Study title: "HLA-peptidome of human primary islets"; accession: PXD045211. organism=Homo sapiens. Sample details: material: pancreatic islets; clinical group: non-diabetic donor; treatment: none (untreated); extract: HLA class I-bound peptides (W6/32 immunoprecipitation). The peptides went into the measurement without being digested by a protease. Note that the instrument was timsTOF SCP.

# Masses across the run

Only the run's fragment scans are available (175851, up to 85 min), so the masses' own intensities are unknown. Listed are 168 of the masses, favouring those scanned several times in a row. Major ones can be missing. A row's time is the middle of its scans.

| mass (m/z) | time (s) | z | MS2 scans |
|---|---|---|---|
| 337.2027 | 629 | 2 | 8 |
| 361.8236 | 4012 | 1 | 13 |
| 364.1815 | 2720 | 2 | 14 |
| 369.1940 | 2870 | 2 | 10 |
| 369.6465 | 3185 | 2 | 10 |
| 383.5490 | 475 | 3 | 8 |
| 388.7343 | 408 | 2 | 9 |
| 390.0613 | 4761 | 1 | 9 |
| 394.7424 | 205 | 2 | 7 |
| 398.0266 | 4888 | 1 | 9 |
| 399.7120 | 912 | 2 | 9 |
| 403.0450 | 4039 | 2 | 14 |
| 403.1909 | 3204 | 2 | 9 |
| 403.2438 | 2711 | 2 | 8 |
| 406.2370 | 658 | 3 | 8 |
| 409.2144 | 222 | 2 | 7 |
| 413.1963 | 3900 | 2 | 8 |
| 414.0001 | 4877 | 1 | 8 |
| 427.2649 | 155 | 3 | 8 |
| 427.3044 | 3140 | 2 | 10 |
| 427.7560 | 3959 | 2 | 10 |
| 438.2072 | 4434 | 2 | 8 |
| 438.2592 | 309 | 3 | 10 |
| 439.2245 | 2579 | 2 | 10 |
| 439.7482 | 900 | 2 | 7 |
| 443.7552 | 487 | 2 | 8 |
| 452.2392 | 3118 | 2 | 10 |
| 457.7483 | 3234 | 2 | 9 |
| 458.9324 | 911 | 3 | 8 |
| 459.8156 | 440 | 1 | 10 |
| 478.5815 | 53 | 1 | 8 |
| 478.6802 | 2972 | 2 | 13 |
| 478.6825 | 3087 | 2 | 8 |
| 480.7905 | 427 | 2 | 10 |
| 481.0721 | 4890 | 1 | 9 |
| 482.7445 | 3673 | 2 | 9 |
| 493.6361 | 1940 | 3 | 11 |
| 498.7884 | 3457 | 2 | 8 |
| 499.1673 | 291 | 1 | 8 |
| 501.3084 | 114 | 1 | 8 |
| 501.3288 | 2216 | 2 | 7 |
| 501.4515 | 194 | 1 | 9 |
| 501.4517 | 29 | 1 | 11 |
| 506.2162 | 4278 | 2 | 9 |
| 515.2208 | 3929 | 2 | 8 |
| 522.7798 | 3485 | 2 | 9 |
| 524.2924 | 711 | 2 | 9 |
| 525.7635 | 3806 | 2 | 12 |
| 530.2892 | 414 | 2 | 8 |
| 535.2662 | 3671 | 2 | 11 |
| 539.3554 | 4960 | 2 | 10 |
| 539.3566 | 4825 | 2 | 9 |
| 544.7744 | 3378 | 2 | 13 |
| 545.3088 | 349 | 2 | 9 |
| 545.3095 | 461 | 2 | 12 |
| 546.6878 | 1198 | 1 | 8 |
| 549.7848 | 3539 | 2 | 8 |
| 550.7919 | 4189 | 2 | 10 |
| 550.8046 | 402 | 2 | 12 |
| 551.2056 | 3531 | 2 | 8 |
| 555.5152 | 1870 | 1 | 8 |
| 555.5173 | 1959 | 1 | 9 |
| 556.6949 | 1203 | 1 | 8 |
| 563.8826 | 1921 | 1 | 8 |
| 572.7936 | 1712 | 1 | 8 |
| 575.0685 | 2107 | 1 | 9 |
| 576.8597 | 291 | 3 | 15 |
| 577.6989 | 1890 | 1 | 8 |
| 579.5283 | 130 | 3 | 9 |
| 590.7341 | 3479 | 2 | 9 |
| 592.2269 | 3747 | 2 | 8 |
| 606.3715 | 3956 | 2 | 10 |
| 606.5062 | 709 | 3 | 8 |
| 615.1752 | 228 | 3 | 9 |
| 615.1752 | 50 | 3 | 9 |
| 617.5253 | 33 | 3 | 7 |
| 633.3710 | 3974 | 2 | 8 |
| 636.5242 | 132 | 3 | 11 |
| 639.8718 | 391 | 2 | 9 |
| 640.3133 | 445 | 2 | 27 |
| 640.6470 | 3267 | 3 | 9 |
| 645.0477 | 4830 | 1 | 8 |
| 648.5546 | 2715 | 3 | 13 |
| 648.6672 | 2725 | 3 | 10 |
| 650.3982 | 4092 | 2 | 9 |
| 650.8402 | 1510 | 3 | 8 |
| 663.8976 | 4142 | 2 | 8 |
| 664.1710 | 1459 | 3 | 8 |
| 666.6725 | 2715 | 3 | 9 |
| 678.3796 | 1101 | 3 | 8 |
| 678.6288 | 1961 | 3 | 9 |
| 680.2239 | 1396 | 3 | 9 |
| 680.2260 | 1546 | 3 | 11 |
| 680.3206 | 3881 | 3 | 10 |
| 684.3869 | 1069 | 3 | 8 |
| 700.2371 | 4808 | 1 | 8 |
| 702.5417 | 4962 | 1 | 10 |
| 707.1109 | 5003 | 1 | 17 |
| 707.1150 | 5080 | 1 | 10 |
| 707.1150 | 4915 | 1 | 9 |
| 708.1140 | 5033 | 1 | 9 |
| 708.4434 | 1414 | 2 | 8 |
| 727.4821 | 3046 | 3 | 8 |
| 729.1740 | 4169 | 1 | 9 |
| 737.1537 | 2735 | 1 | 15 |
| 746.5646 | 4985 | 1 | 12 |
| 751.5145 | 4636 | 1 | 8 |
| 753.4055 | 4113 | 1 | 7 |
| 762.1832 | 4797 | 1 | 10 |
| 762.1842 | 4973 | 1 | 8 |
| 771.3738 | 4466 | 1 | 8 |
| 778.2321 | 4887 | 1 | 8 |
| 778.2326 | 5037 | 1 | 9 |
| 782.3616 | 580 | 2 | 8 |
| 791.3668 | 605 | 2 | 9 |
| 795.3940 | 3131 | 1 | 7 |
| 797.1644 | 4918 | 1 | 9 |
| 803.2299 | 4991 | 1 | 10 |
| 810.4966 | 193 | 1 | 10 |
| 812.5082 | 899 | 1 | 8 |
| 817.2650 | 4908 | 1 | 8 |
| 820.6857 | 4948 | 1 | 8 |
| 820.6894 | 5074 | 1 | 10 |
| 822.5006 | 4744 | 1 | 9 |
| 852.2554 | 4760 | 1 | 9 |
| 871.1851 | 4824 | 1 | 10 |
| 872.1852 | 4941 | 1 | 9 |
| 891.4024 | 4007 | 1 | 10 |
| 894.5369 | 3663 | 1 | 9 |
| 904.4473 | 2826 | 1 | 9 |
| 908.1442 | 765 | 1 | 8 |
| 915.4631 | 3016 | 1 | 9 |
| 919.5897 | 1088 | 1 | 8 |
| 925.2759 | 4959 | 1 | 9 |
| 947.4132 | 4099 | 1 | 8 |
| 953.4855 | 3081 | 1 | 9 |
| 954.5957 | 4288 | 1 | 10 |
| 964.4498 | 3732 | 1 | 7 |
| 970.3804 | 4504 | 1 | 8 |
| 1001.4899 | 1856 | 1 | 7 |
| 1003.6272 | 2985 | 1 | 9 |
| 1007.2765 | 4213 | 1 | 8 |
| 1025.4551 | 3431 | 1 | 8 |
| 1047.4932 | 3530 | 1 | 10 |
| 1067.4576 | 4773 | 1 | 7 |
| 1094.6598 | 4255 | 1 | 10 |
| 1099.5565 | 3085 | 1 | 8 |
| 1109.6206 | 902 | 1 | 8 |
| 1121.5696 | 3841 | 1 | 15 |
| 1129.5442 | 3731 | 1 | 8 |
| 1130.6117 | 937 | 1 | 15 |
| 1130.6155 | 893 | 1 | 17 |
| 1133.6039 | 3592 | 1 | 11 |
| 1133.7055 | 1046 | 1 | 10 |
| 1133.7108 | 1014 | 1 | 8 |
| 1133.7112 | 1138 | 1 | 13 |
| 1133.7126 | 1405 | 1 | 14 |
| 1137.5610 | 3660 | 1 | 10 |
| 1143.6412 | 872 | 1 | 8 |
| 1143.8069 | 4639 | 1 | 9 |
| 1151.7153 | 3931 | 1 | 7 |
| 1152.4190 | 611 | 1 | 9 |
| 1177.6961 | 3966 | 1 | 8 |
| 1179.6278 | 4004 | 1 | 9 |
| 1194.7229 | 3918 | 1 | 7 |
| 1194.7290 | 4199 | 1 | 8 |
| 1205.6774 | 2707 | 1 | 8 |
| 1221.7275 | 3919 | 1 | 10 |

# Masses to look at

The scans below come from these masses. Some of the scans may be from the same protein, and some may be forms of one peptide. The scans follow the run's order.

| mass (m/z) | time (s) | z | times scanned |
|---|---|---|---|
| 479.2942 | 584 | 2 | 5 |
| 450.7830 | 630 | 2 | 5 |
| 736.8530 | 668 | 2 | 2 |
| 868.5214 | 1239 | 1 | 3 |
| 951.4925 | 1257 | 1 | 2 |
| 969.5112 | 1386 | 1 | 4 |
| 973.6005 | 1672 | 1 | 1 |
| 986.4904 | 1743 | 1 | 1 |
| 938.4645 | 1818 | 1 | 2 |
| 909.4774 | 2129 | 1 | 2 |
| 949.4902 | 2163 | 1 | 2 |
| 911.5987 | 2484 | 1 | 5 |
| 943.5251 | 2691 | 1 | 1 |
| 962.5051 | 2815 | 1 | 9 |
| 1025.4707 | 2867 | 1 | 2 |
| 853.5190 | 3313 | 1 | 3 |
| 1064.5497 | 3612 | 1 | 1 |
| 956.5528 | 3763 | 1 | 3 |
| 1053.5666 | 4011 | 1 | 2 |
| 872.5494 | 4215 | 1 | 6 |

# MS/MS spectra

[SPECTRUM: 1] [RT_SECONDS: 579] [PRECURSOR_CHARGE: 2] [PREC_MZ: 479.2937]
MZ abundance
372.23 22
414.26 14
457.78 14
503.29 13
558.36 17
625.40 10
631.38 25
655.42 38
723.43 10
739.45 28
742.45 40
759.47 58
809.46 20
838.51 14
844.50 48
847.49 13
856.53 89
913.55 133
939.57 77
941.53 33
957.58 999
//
Explained peaks:
y_5: 503.29
y_6: 631.38
y_7: 759.47
y_8: 856.53
b_6: 625.40
b_7: 739.45
y_7-NH3: 742.45
y_8-H2O: 838.51
b_8-NH3: 809.46
precursor: 957.58
Proposed peptide: TPKKLGNSL 0.99

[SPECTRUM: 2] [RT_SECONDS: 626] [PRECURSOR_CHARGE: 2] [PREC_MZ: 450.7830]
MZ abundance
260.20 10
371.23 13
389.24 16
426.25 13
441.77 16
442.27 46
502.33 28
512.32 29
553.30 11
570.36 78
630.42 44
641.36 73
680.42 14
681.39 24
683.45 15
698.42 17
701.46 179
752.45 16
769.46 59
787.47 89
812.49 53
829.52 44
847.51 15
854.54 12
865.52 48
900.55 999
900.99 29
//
Explained peaks:
y_2: 260.20
y_3: 389.24
y_4: 502.33
y_5: 630.42
y_6: 701.46
y_7: 829.52
b_5: 512.32
b_6: 641.36
b_7: 769.46
y_3-H2O: 371.23
y_6-H2O: 683.45
y_7-NH3: 812.49
precursor-H2O++: 441.77
precursor-NH3++: 442.27
precursor: 900.55
Proposed peptide: AQAKIEKI 0.99

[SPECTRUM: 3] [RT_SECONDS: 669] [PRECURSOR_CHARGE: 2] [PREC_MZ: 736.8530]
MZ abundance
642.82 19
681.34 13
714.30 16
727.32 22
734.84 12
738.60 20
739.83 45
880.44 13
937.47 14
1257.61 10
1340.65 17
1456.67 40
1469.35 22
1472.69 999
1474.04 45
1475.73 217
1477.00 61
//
Explained peaks: -
Proposed peptide: unidentified

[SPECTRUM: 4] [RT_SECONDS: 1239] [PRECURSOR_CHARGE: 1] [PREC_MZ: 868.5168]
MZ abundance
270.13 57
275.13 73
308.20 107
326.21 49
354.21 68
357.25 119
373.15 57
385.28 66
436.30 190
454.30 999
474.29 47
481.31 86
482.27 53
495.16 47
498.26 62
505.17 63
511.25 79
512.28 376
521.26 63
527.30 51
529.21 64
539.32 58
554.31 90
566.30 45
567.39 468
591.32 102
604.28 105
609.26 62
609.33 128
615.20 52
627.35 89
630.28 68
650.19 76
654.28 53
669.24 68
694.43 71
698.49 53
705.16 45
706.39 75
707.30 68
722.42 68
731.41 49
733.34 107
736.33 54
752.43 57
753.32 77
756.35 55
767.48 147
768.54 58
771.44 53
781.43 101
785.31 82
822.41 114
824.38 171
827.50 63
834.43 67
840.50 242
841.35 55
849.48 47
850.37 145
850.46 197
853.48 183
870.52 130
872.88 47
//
Explained peaks:
y_3: 357.25
y_4: 454.30
y_5: 567.39
y_7: 767.48
b_5: 512.28
b_6: 609.33
b_7: 722.42
y_4-H2O: 436.30
b_6-H2O: 591.32
a_7: 694.43
int. LPP: 308.20
Proposed peptide: TAELPPLK 0.99

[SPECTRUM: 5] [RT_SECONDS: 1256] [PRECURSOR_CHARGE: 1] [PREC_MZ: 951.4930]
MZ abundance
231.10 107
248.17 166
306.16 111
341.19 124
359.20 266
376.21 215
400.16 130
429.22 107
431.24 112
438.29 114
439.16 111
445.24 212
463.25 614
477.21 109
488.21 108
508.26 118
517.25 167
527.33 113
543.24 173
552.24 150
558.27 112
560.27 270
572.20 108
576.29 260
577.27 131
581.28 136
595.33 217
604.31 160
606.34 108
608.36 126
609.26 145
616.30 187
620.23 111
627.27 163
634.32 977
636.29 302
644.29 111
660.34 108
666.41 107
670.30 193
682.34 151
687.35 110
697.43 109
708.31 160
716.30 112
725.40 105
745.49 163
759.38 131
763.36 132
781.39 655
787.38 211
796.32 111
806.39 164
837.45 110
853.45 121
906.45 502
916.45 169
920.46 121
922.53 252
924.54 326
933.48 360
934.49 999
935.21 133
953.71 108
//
Explained peaks:
y_2: 248.17
y_3: 376.21
y_4: 463.25
y_5: 577.27
y_6: 634.32
y_7: 781.39
b_6: 576.29
y_4-H2O: 445.24
y_5-NH3: 560.27
y_6-H2O: 616.30
y_7-H2O: 763.36
b_6-H2O: 558.27
b_8-H2O: 787.38
precursor-H2O: 933.48
precursor-NH3: 934.49
Proposed peptide: GLFGNSQTK 0.99

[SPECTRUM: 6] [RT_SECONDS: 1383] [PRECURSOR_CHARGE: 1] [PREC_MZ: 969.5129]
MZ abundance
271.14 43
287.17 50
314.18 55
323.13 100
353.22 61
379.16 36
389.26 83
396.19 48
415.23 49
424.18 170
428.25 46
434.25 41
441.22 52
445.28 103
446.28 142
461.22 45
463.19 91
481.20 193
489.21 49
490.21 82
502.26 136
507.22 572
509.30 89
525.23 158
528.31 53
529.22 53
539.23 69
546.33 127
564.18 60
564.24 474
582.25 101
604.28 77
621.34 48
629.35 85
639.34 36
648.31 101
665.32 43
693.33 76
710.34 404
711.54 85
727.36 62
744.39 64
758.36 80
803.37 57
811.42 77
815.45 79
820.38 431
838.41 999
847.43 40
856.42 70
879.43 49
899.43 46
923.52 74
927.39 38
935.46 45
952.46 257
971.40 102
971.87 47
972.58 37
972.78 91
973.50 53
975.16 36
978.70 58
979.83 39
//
Explained peaks:
y_4: 445.28
y_5: 546.33
b_3: 323.13
b_4: 424.18
b_5: 525.23
b_6: 582.25
b_7: 710.34
b_8: 838.41
y_4-NH3: 428.25
y_5-H2O: 528.31
y_6-H2O: 629.35
y_7-NH3: 744.39
b_5-H2O: 507.22
b_6-H2O: 564.24
b_7-NH3: 693.33
a_4: 396.19
precursor-NH3: 952.46
int. TGK: 287.17
int. GKQ: 314.18
int. TGKQ: 415.23
Proposed peptide: [-17.0265]-QPNTTGKQL 0.99

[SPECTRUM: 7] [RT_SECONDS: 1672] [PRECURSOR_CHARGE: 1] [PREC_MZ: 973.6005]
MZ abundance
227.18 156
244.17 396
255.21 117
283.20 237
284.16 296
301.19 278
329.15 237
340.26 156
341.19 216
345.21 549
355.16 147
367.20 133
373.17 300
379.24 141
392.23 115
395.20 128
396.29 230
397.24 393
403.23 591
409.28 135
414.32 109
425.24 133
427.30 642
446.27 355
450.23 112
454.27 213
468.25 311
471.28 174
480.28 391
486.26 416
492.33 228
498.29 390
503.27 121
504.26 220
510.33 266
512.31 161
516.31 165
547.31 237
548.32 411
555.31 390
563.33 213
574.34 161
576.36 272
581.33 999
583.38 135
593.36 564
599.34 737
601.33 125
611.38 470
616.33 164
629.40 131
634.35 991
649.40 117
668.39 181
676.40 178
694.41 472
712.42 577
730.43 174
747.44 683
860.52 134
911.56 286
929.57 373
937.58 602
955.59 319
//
Explained peaks:
y_2: 244.17
y_3: 345.21
y_4: 446.27
y_5: 547.31
y_6: 634.35
y_7: 747.44
y_8: 860.52
b_2: 227.18
b_3: 340.26
b_4: 427.30
b_6: 629.40
b_7: 730.43
y_6-H2O: 616.33
b_4-H2O: 409.28
b_5-H2O: 510.33
b_6-H2O: 611.38
b_7-H2O: 712.42
precursor-H2O: 955.59
int. ISTT: 403.23
Proposed peptide: ILISTTTPK 0.99

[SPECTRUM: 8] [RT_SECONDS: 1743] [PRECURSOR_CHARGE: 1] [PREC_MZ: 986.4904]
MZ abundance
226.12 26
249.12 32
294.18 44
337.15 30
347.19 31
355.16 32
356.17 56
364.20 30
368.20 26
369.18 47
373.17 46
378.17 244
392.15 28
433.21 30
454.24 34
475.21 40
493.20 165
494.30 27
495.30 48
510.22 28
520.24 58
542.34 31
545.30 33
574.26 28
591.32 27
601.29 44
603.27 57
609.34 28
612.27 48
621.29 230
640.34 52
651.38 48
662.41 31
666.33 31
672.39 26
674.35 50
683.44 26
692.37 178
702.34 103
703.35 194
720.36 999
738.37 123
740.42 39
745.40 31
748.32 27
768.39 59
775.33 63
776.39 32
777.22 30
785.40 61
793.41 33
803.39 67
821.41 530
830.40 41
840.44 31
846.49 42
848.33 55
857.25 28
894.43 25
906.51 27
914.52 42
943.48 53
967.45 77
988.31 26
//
Explained peaks:
y_4: 494.30
y_5: 609.34
y_6: 738.37
b_2: 249.12
b_3: 378.17
b_4: 493.20
b_5: 621.29
b_6: 720.36
b_7: 821.41
y_5-H2O: 591.32
b_5-H2O: 603.27
b_6-H2O: 702.34
b_6-NH3: 703.35
b_7-H2O: 803.39
a_6: 692.37
a_7: 793.41
int. EDK-H2O: 355.16
int. EDK: 373.17
int. FED: 392.15
int. FEDK: 520.24
Proposed peptide: TFEDKVTF 0.99

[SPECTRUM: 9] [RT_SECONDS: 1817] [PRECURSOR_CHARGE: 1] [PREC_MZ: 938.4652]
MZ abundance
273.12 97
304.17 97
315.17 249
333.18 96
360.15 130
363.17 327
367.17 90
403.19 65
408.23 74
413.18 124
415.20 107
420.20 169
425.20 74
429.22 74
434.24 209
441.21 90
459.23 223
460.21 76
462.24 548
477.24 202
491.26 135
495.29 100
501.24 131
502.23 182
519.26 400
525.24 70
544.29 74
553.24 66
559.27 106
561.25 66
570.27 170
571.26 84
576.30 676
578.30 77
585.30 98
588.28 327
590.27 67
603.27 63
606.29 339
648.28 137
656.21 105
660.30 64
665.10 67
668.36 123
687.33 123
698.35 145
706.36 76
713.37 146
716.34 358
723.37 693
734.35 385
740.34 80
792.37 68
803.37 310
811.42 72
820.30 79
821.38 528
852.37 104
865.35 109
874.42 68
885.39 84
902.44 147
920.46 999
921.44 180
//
Explained peaks:
y_3: 333.18
y_5: 477.24
y_6: 576.30
y_7: 723.37
b_3: 363.17
b_4: 462.24
b_5: 519.26
b_6: 606.29
b_7: 734.35
b_8: 821.38
y_3-H2O: 315.17
y_4-NH3: 403.19
y_5-H2O: 459.23
y_5-NH3: 460.21
y_6-NH3: 559.27
b_5-H2O: 501.24
b_5-NH3: 502.23
b_6-H2O: 588.28
b_7-H2O: 716.34
b_8-H2O: 803.37
a_4: 434.24
a_5: 491.26
a_6: 578.30
a_7: 706.36
precursor-H2O: 920.46
precursor-NH3: 921.44
int. GSQ: 273.12
int. FVG: 304.17
int. GSQS: 360.15
Proposed peptide: SQFVGSQSV 0.99

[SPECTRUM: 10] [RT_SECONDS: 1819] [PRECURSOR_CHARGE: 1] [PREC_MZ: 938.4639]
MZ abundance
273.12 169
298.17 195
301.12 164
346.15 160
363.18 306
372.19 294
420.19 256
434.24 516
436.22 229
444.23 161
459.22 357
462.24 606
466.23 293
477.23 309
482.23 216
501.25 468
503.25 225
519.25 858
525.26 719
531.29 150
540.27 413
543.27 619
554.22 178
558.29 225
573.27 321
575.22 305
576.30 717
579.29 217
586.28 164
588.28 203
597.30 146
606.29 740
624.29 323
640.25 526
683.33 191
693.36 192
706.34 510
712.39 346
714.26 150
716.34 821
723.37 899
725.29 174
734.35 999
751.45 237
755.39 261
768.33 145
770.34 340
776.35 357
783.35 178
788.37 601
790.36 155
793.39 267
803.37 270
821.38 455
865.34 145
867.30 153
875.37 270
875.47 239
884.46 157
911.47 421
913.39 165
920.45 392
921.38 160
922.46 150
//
The same precursor as scan 9 and at about the same time. Shared peaks include scan 9's b_4, b_5, b_6, b_7, b_8, y_5, y_6 and y_7.
Explained peaks:
y_5: 477.23
y_6: 576.30
y_7: 723.37
b_4: 462.24
b_5: 519.25
b_6: 606.29
b_7: 734.35
b_8: 821.38
y_5-H2O: 459.22
y_6-H2O: 558.29
y_7-NH3: 706.34
b_4-H2O: 444.23
b_5-H2O: 501.25
b_6-H2O: 588.28
b_7-H2O: 716.34
b_8-H2O: 803.37
a_4: 434.24
a_8: 793.39
precursor-H2O: 920.45
int. GSQ: 273.12
int. VGSQ: 372.19
Proposed peptide: SQFVGSQSV 0.99

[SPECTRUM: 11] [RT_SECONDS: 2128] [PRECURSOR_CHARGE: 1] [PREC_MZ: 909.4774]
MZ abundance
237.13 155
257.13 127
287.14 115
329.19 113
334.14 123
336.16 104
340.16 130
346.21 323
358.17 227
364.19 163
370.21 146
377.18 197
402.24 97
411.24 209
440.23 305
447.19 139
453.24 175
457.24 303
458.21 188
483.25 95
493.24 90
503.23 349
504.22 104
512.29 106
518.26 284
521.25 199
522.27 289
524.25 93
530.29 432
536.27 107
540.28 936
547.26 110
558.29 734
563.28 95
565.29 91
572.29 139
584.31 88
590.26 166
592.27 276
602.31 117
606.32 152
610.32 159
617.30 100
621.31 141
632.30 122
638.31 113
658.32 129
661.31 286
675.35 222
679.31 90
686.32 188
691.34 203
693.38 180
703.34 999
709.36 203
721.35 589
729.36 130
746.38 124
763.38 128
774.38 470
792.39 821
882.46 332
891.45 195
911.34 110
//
Explained peaks:
y_4: 453.24
y_6: 638.31
y_7: 709.36
b_4: 329.19
b_5: 457.24
b_6: 558.29
b_7: 721.35
b_8: 792.39
y_5-H2O: 563.28
y_6-NH3: 621.31
y_7-H2O: 691.34
b_6-H2O: 540.28
b_7-H2O: 703.34
b_8-H2O: 774.38
a_6: 530.29
precursor-H2O: 891.45
int. AGQ: 257.13
int. GQT: 287.14
int. TYA: 336.16
int. AGQT: 358.17
int. LAGQ: 370.21
Proposed peptide: SLAGQTYAV 0.99

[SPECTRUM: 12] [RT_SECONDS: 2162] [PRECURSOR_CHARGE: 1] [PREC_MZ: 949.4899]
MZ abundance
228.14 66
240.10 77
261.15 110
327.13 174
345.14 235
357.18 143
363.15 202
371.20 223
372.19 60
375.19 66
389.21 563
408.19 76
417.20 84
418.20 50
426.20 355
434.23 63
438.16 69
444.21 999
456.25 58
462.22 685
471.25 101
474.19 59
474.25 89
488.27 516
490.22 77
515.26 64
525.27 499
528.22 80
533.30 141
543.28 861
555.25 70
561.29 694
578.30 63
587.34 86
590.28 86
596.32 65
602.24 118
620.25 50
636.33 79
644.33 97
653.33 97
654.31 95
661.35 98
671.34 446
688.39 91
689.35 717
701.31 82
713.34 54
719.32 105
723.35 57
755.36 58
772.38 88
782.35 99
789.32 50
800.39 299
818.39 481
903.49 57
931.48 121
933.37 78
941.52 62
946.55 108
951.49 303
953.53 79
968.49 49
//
Explained peaks:
y_2: 261.15
y_3: 389.21
y_4: 488.27
y_5: 587.34
y_6: 688.39
b_4: 363.15
b_5: 462.22
b_6: 561.29
b_7: 689.35
b_8: 818.39
y_3-H2O: 371.20
y_4-NH3: 471.25
b_4-H2O: 345.14
b_5-H2O: 444.21
b_6-H2O: 543.28
b_7-H2O: 671.34
b_8-H2O: 800.39
a_5: 434.23
a_6: 533.30
a_7: 661.35
precursor-H2O: 931.48
int. VQ: 228.14
int. VQE: 357.18
int. SSTV: 375.19
int. VVQE: 456.25
Proposed peptide: SSSTVVQEI 0.99

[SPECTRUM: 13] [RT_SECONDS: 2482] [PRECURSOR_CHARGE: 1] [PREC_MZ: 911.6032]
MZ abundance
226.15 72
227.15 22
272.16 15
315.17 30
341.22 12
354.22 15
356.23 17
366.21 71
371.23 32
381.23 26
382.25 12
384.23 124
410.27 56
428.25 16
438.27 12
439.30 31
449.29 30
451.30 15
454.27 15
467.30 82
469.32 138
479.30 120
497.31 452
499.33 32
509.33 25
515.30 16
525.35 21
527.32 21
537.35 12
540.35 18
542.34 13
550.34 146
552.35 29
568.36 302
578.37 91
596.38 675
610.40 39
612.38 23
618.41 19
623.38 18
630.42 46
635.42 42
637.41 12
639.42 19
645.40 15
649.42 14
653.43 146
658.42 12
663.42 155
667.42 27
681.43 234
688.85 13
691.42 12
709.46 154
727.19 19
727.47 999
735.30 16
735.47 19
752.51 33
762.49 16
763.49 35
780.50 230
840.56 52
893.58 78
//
Explained peaks:
y_6: 630.42
y_7: 727.47
y_8: 840.56
b_4: 410.27
b_5: 467.30
b_6: 568.36
b_7: 681.43
b_8: 780.50
y_7-H2O: 709.46
b_5-H2O: 449.29
b_6-H2O: 550.34
b_7-H2O: 663.42
b_8-H2O: 762.49
a_5: 439.30
a_6: 540.35
a_7: 653.43
a_8: 752.51
precursor-H2O: 893.58
int. PK: 226.15
int. GTI: 272.16
int. GTIV: 371.23
int. PKGT: 384.23
int. PKGTI: 497.31
int. PKGTIV: 596.38
int. PK isotope: 227.15
Proposed peptide: ALPKGTIVL 0.99

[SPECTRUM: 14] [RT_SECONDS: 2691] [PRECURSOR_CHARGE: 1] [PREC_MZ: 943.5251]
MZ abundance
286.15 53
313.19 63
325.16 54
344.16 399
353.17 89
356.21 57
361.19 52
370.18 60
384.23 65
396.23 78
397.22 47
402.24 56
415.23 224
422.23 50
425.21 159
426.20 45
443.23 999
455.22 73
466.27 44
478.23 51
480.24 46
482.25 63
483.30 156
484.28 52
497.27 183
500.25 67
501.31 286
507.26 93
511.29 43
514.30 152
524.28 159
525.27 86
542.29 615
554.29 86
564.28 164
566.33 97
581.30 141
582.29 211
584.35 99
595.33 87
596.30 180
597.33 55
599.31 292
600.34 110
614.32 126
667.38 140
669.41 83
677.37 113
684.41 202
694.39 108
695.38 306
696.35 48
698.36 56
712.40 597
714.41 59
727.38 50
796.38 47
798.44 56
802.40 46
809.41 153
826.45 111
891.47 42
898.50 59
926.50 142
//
Explained peaks:
y_4: 402.24
y_5: 501.31
y_7: 714.41
b_3: 344.16
b_4: 443.23
b_5: 542.29
b_6: 599.31
b_7: 712.40
b_8: 826.45
y_4-H2O: 384.23
y_5-NH3: 484.28
b_4-H2O: 425.21
b_4-NH3: 426.20
b_5-H2O: 524.28
b_5-NH3: 525.27
b_6-H2O: 581.30
b_6-NH3: 582.29
b_7-H2O: 694.39
b_7-NH3: 695.38
b_8-NH3: 809.41
a_4: 415.23
a_5: 514.30
a_7: 684.41
a_8: 798.44
precursor-NH3: 926.50
int. NVV: 313.19
Proposed peptide: TQNVVGLNV 0.95

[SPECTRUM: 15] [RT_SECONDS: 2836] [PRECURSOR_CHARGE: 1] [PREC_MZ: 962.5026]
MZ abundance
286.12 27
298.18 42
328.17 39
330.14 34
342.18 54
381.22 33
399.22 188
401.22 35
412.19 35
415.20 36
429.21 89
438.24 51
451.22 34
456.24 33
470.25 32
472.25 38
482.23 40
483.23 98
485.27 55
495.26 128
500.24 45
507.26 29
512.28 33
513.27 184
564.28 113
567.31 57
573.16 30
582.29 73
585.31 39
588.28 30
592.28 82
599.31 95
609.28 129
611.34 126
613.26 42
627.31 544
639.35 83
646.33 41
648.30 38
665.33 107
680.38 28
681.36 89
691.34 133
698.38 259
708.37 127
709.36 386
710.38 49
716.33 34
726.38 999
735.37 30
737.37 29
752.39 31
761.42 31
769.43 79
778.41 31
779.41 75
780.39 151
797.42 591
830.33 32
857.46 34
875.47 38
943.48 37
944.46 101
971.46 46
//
Explained peaks:
y_5: 507.26
y_6: 564.28
y_7: 665.33
y_8: 778.41
y_9: 875.47
b_3: 298.18
b_4: 399.22
b_5: 456.24
b_6: 513.27
b_7: 627.31
b_8: 726.38
b_9: 797.42
y_7-NH3: 648.30
y_9-H2O: 857.46
b_5-H2O: 438.24
b_6-H2O: 495.26
b_8-H2O: 708.37
b_8-NH3: 709.36
b_9-H2O: 779.41
b_9-NH3: 780.39
a_6: 485.27
a_7: 599.31
a_8: 698.38
a_9: 769.43
int. GGNV: 328.17
int. TGGN: 330.14
int. GNVA: 342.18
Proposed peptide: SPLTGGNVAF 0.99

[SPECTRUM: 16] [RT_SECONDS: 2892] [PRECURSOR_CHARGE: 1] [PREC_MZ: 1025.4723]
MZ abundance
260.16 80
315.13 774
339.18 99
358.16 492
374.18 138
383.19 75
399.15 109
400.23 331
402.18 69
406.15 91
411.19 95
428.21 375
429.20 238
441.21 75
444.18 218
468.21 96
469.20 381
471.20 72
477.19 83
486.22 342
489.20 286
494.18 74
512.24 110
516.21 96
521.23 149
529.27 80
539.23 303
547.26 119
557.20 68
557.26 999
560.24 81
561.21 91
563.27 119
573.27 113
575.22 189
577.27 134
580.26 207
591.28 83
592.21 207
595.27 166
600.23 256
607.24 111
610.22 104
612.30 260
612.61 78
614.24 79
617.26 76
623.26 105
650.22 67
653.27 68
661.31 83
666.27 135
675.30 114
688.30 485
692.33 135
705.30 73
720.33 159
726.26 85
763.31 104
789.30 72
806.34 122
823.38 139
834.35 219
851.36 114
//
Explained peaks:
b_3: 315.13
b_4: 428.21
b_5: 557.26
b_6: 688.30
b_7: 851.36
b_4-NH3: 411.19
a_4: 400.23
a_5: 529.27
a_7: 823.38
int. DLE: 358.16
int. QDLE: 486.22
int. DLEM: 489.20
Proposed peptide: AQDLEMYGV 0.99

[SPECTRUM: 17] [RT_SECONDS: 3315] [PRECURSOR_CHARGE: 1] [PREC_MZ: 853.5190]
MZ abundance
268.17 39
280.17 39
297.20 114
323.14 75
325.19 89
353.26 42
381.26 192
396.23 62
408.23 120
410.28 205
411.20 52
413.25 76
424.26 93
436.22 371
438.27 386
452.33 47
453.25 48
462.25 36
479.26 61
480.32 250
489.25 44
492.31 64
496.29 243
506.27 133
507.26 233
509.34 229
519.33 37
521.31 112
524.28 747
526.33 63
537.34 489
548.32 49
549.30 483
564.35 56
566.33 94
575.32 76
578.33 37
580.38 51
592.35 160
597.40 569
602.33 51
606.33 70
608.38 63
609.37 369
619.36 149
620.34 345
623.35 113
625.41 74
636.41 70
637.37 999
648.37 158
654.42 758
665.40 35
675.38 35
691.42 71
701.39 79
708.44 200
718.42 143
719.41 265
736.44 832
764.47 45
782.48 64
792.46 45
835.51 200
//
Explained peaks:
y_6: 597.40
y_7: 654.42
y_8: 782.48
b_5: 411.20
b_6: 524.28
b_7: 637.37
b_8: 736.44
b_6-H2O: 506.27
b_6-NH3: 507.26
b_7-H2O: 619.36
b_7-NH3: 620.34
b_8-H2O: 718.42
b_8-NH3: 719.41
a_6: 496.29
a_7: 609.37
a_8: 708.44
precursor-H2O: 835.51
int. PGL: 268.17
int. GPGL: 325.19
int. PGLL: 381.26
int. PGLLV: 480.32
Proposed peptide: AQGPGLLVV 0.99

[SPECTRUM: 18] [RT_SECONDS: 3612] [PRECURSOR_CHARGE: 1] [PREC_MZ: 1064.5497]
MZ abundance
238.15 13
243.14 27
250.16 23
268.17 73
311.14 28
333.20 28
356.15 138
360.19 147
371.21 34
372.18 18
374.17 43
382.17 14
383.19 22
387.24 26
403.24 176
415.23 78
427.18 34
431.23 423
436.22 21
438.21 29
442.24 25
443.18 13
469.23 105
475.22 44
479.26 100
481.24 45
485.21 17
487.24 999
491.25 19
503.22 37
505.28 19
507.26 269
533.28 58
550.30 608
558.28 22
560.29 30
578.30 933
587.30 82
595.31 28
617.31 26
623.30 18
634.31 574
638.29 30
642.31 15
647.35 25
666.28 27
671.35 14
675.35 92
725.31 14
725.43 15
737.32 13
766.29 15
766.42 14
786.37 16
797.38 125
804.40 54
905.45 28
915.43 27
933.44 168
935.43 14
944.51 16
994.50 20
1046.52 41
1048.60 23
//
Explained peaks:
y_4: 487.24
y_5: 634.31
y_6: 797.38
b_3: 268.17
b_4: 431.23
b_5: 578.30
b_6: 675.35
b_7: 804.40
b_8: 933.44
y_2-H2O: 243.14
y_3-H2O: 372.18
y_4-H2O: 469.23
b_5-H2O: 560.29
b_8-H2O: 915.43
a_4: 403.24
a_5: 550.30
a_8: 905.45
precursor-H2O: 1046.52
int. YF: 311.14
int. PEE: 356.15
int. PVY: 360.19
int. FPE: 374.17
int. FPEE: 503.22
int. PVYF: 507.26
Proposed peptide: APVYFPEEL 0.99

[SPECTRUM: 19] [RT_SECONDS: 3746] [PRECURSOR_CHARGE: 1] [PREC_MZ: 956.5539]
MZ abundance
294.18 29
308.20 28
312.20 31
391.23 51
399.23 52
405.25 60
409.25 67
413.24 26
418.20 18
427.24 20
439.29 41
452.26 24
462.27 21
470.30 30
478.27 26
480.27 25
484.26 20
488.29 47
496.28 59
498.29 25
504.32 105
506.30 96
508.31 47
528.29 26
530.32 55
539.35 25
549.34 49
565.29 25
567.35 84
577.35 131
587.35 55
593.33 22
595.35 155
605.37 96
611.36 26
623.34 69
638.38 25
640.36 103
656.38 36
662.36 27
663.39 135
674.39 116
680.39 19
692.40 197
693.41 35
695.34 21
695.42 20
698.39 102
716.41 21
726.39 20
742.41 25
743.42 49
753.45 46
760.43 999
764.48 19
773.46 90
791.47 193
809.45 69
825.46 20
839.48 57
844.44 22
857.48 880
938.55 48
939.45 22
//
Explained peaks:
y_7: 760.43
y_8: 857.48
b_3: 294.18
b_4: 391.23
b_5: 504.32
b_6: 605.37
b_7: 692.40
b_8: 791.47
y_7-H2O: 742.41
b_6-H2O: 587.35
b_7-H2O: 674.39
b_8-H2O: 773.46
int. PPL: 308.20
int. PLT: 312.20
int. PLTS: 399.23
int. PPPL: 405.25
int. PPLT: 409.25
int. PPLTS: 496.28
int. PLTSV: 498.29
int. PPPLT: 506.30
int. PPPLTS: 593.33
int. PPLTSV: 595.35
b_7 isotope: 693.41
Proposed peptide: VPPPLTSVF 0.99

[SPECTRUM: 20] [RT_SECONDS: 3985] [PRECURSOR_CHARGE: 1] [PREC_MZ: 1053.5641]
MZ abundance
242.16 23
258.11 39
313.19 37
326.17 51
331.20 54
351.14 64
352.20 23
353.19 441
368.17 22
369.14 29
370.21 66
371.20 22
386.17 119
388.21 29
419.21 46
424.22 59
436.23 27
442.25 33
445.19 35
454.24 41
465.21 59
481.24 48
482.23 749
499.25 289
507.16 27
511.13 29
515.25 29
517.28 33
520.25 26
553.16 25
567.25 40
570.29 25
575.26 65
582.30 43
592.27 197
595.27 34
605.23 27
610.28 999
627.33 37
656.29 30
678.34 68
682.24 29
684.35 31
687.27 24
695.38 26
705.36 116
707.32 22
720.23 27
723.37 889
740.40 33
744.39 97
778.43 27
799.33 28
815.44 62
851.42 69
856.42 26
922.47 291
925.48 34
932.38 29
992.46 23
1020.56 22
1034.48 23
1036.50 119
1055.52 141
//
Explained peaks:
y_3: 331.20
b_3: 353.19
b_4: 482.23
b_5: 610.28
b_6: 723.37
b_7: 851.42
b_8: 922.47
y_3-H2O: 313.19
y_6-NH3: 684.35
b_5-H2O: 592.27
b_6-H2O: 705.36
a_4: 454.24
a_5: 582.30
a_6: 695.38
int. QE: 258.11
int. QLQ: 370.21
int. LQE: 371.20
int. QEQ: 386.17
int. LQEQ: 499.25
Proposed peptide: [-17.0265]-QLQEQLQAL 0.99

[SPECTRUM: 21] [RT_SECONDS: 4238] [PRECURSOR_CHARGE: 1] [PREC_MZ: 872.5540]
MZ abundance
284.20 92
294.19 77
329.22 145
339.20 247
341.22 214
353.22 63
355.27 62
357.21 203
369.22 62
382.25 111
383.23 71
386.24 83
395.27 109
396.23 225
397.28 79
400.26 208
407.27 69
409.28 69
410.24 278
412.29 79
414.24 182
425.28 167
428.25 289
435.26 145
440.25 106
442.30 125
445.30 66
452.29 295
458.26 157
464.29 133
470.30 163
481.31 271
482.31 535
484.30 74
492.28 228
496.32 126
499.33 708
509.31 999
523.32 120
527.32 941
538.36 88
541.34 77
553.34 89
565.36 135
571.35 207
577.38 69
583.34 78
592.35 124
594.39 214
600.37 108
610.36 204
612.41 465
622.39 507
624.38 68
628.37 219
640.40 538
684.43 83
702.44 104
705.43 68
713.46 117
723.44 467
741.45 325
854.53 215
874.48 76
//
Explained peaks:
y_4: 445.30
y_7: 702.44
b_4: 357.21
b_5: 428.25
b_6: 527.32
b_7: 628.37
b_8: 741.45
y_7-H2O: 684.43
b_4-H2O: 339.20
b_5-H2O: 410.24
b_6-H2O: 509.31
b_7-H2O: 610.36
b_8-H2O: 723.44
a_4: 329.22
a_5: 400.26
a_6: 499.33
a_7: 600.37
a_8: 713.46
precursor-H2O: 854.53
Proposed peptide: AVVSAVTLL 0.60; else GLLGSVLTI 0.25; else something unlisted 0.15
Another sequence also explains some of the peaks.

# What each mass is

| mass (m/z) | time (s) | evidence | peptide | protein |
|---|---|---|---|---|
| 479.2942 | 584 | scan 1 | TPKKLGNSL | NUMA1 |
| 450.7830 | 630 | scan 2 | AQAKIEKI | WASHC1 (or a close relative) |
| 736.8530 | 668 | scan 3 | unlabelled | - |
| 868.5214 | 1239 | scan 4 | TAELPPLK | PTGR1 |
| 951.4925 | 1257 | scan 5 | GLFGNSQTK | NUP98 |
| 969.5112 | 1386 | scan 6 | [-17.0265]-QPNTTGKQL | RDX (or a close relative) |
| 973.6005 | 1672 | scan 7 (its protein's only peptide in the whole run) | ILISTTTPK | MRLN (rests on one peptide) |
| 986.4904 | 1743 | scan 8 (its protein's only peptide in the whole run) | TFEDKVTF | VWA5A (rests on one peptide) |
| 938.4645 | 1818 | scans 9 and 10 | SQFVGSQSV | NUP98 |
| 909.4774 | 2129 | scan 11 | SLAGQTYAV | WASHC1 (or a close relative) |
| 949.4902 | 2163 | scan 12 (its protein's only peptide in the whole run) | SSSTVVQEI | ING3 (rests on one peptide) |
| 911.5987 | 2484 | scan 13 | ALPKGTIVL | PTGR1 |
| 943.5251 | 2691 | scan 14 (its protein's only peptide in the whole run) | TQNVVGLNV | FOXO3 (rests on one peptide) |
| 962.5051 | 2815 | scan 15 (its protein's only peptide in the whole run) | SPLTGGNVAF | LAMC1 (rests on one peptide) |
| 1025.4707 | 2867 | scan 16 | AQDLEMYGV | RDX (or a close relative) |
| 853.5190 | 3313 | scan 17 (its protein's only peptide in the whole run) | AQGPGLLVV | TMEM25 (rests on one peptide) |
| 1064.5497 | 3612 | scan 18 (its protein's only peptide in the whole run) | APVYFPEEL | HMOX1 (rests on one peptide) |
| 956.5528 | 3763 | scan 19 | VPPPLTSVF | NUP98 |
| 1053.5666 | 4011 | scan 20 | [-17.0265]-QLQEQLQAL | NUMA1 |
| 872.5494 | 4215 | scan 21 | AVVSAVTLL (uncertain) | - |

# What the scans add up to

- Scans 1 and 20: 2 peptides of Nuclear mitotic apparatus protein 1 (NUMA1, Q14980). These scans cover residues 699-707 and 2055-2063 of its 2115 residues.
- Scans 2 and 11: 2 peptides of WASH complex subunit 1 (WASHC1, A8K0Z3). These scans cover residues 9-17 and 72-79 of its 465 residues. Each could also come from a close relative.
- Scans 4 and 13: 2 peptides of Prostaglandin reductase 1 (PTGR1, Q14914). These scans cover residues 26-33 and 78-86 of its 329 residues.
- Scans 5, 9, 10 and 19: 3 peptides of Nuclear pore complex protein Nup98-Nup96 (NUP98, P52948). These scans cover residues 50-58, 1087-1095 and 1363-1371 of its 1817 residues.
- Scans 6 and 16: 2 peptides of Radixin (RDX, P35241). These scans cover residues 21-29 and 195-203 of its 583 residues. Each could also come from a close relative.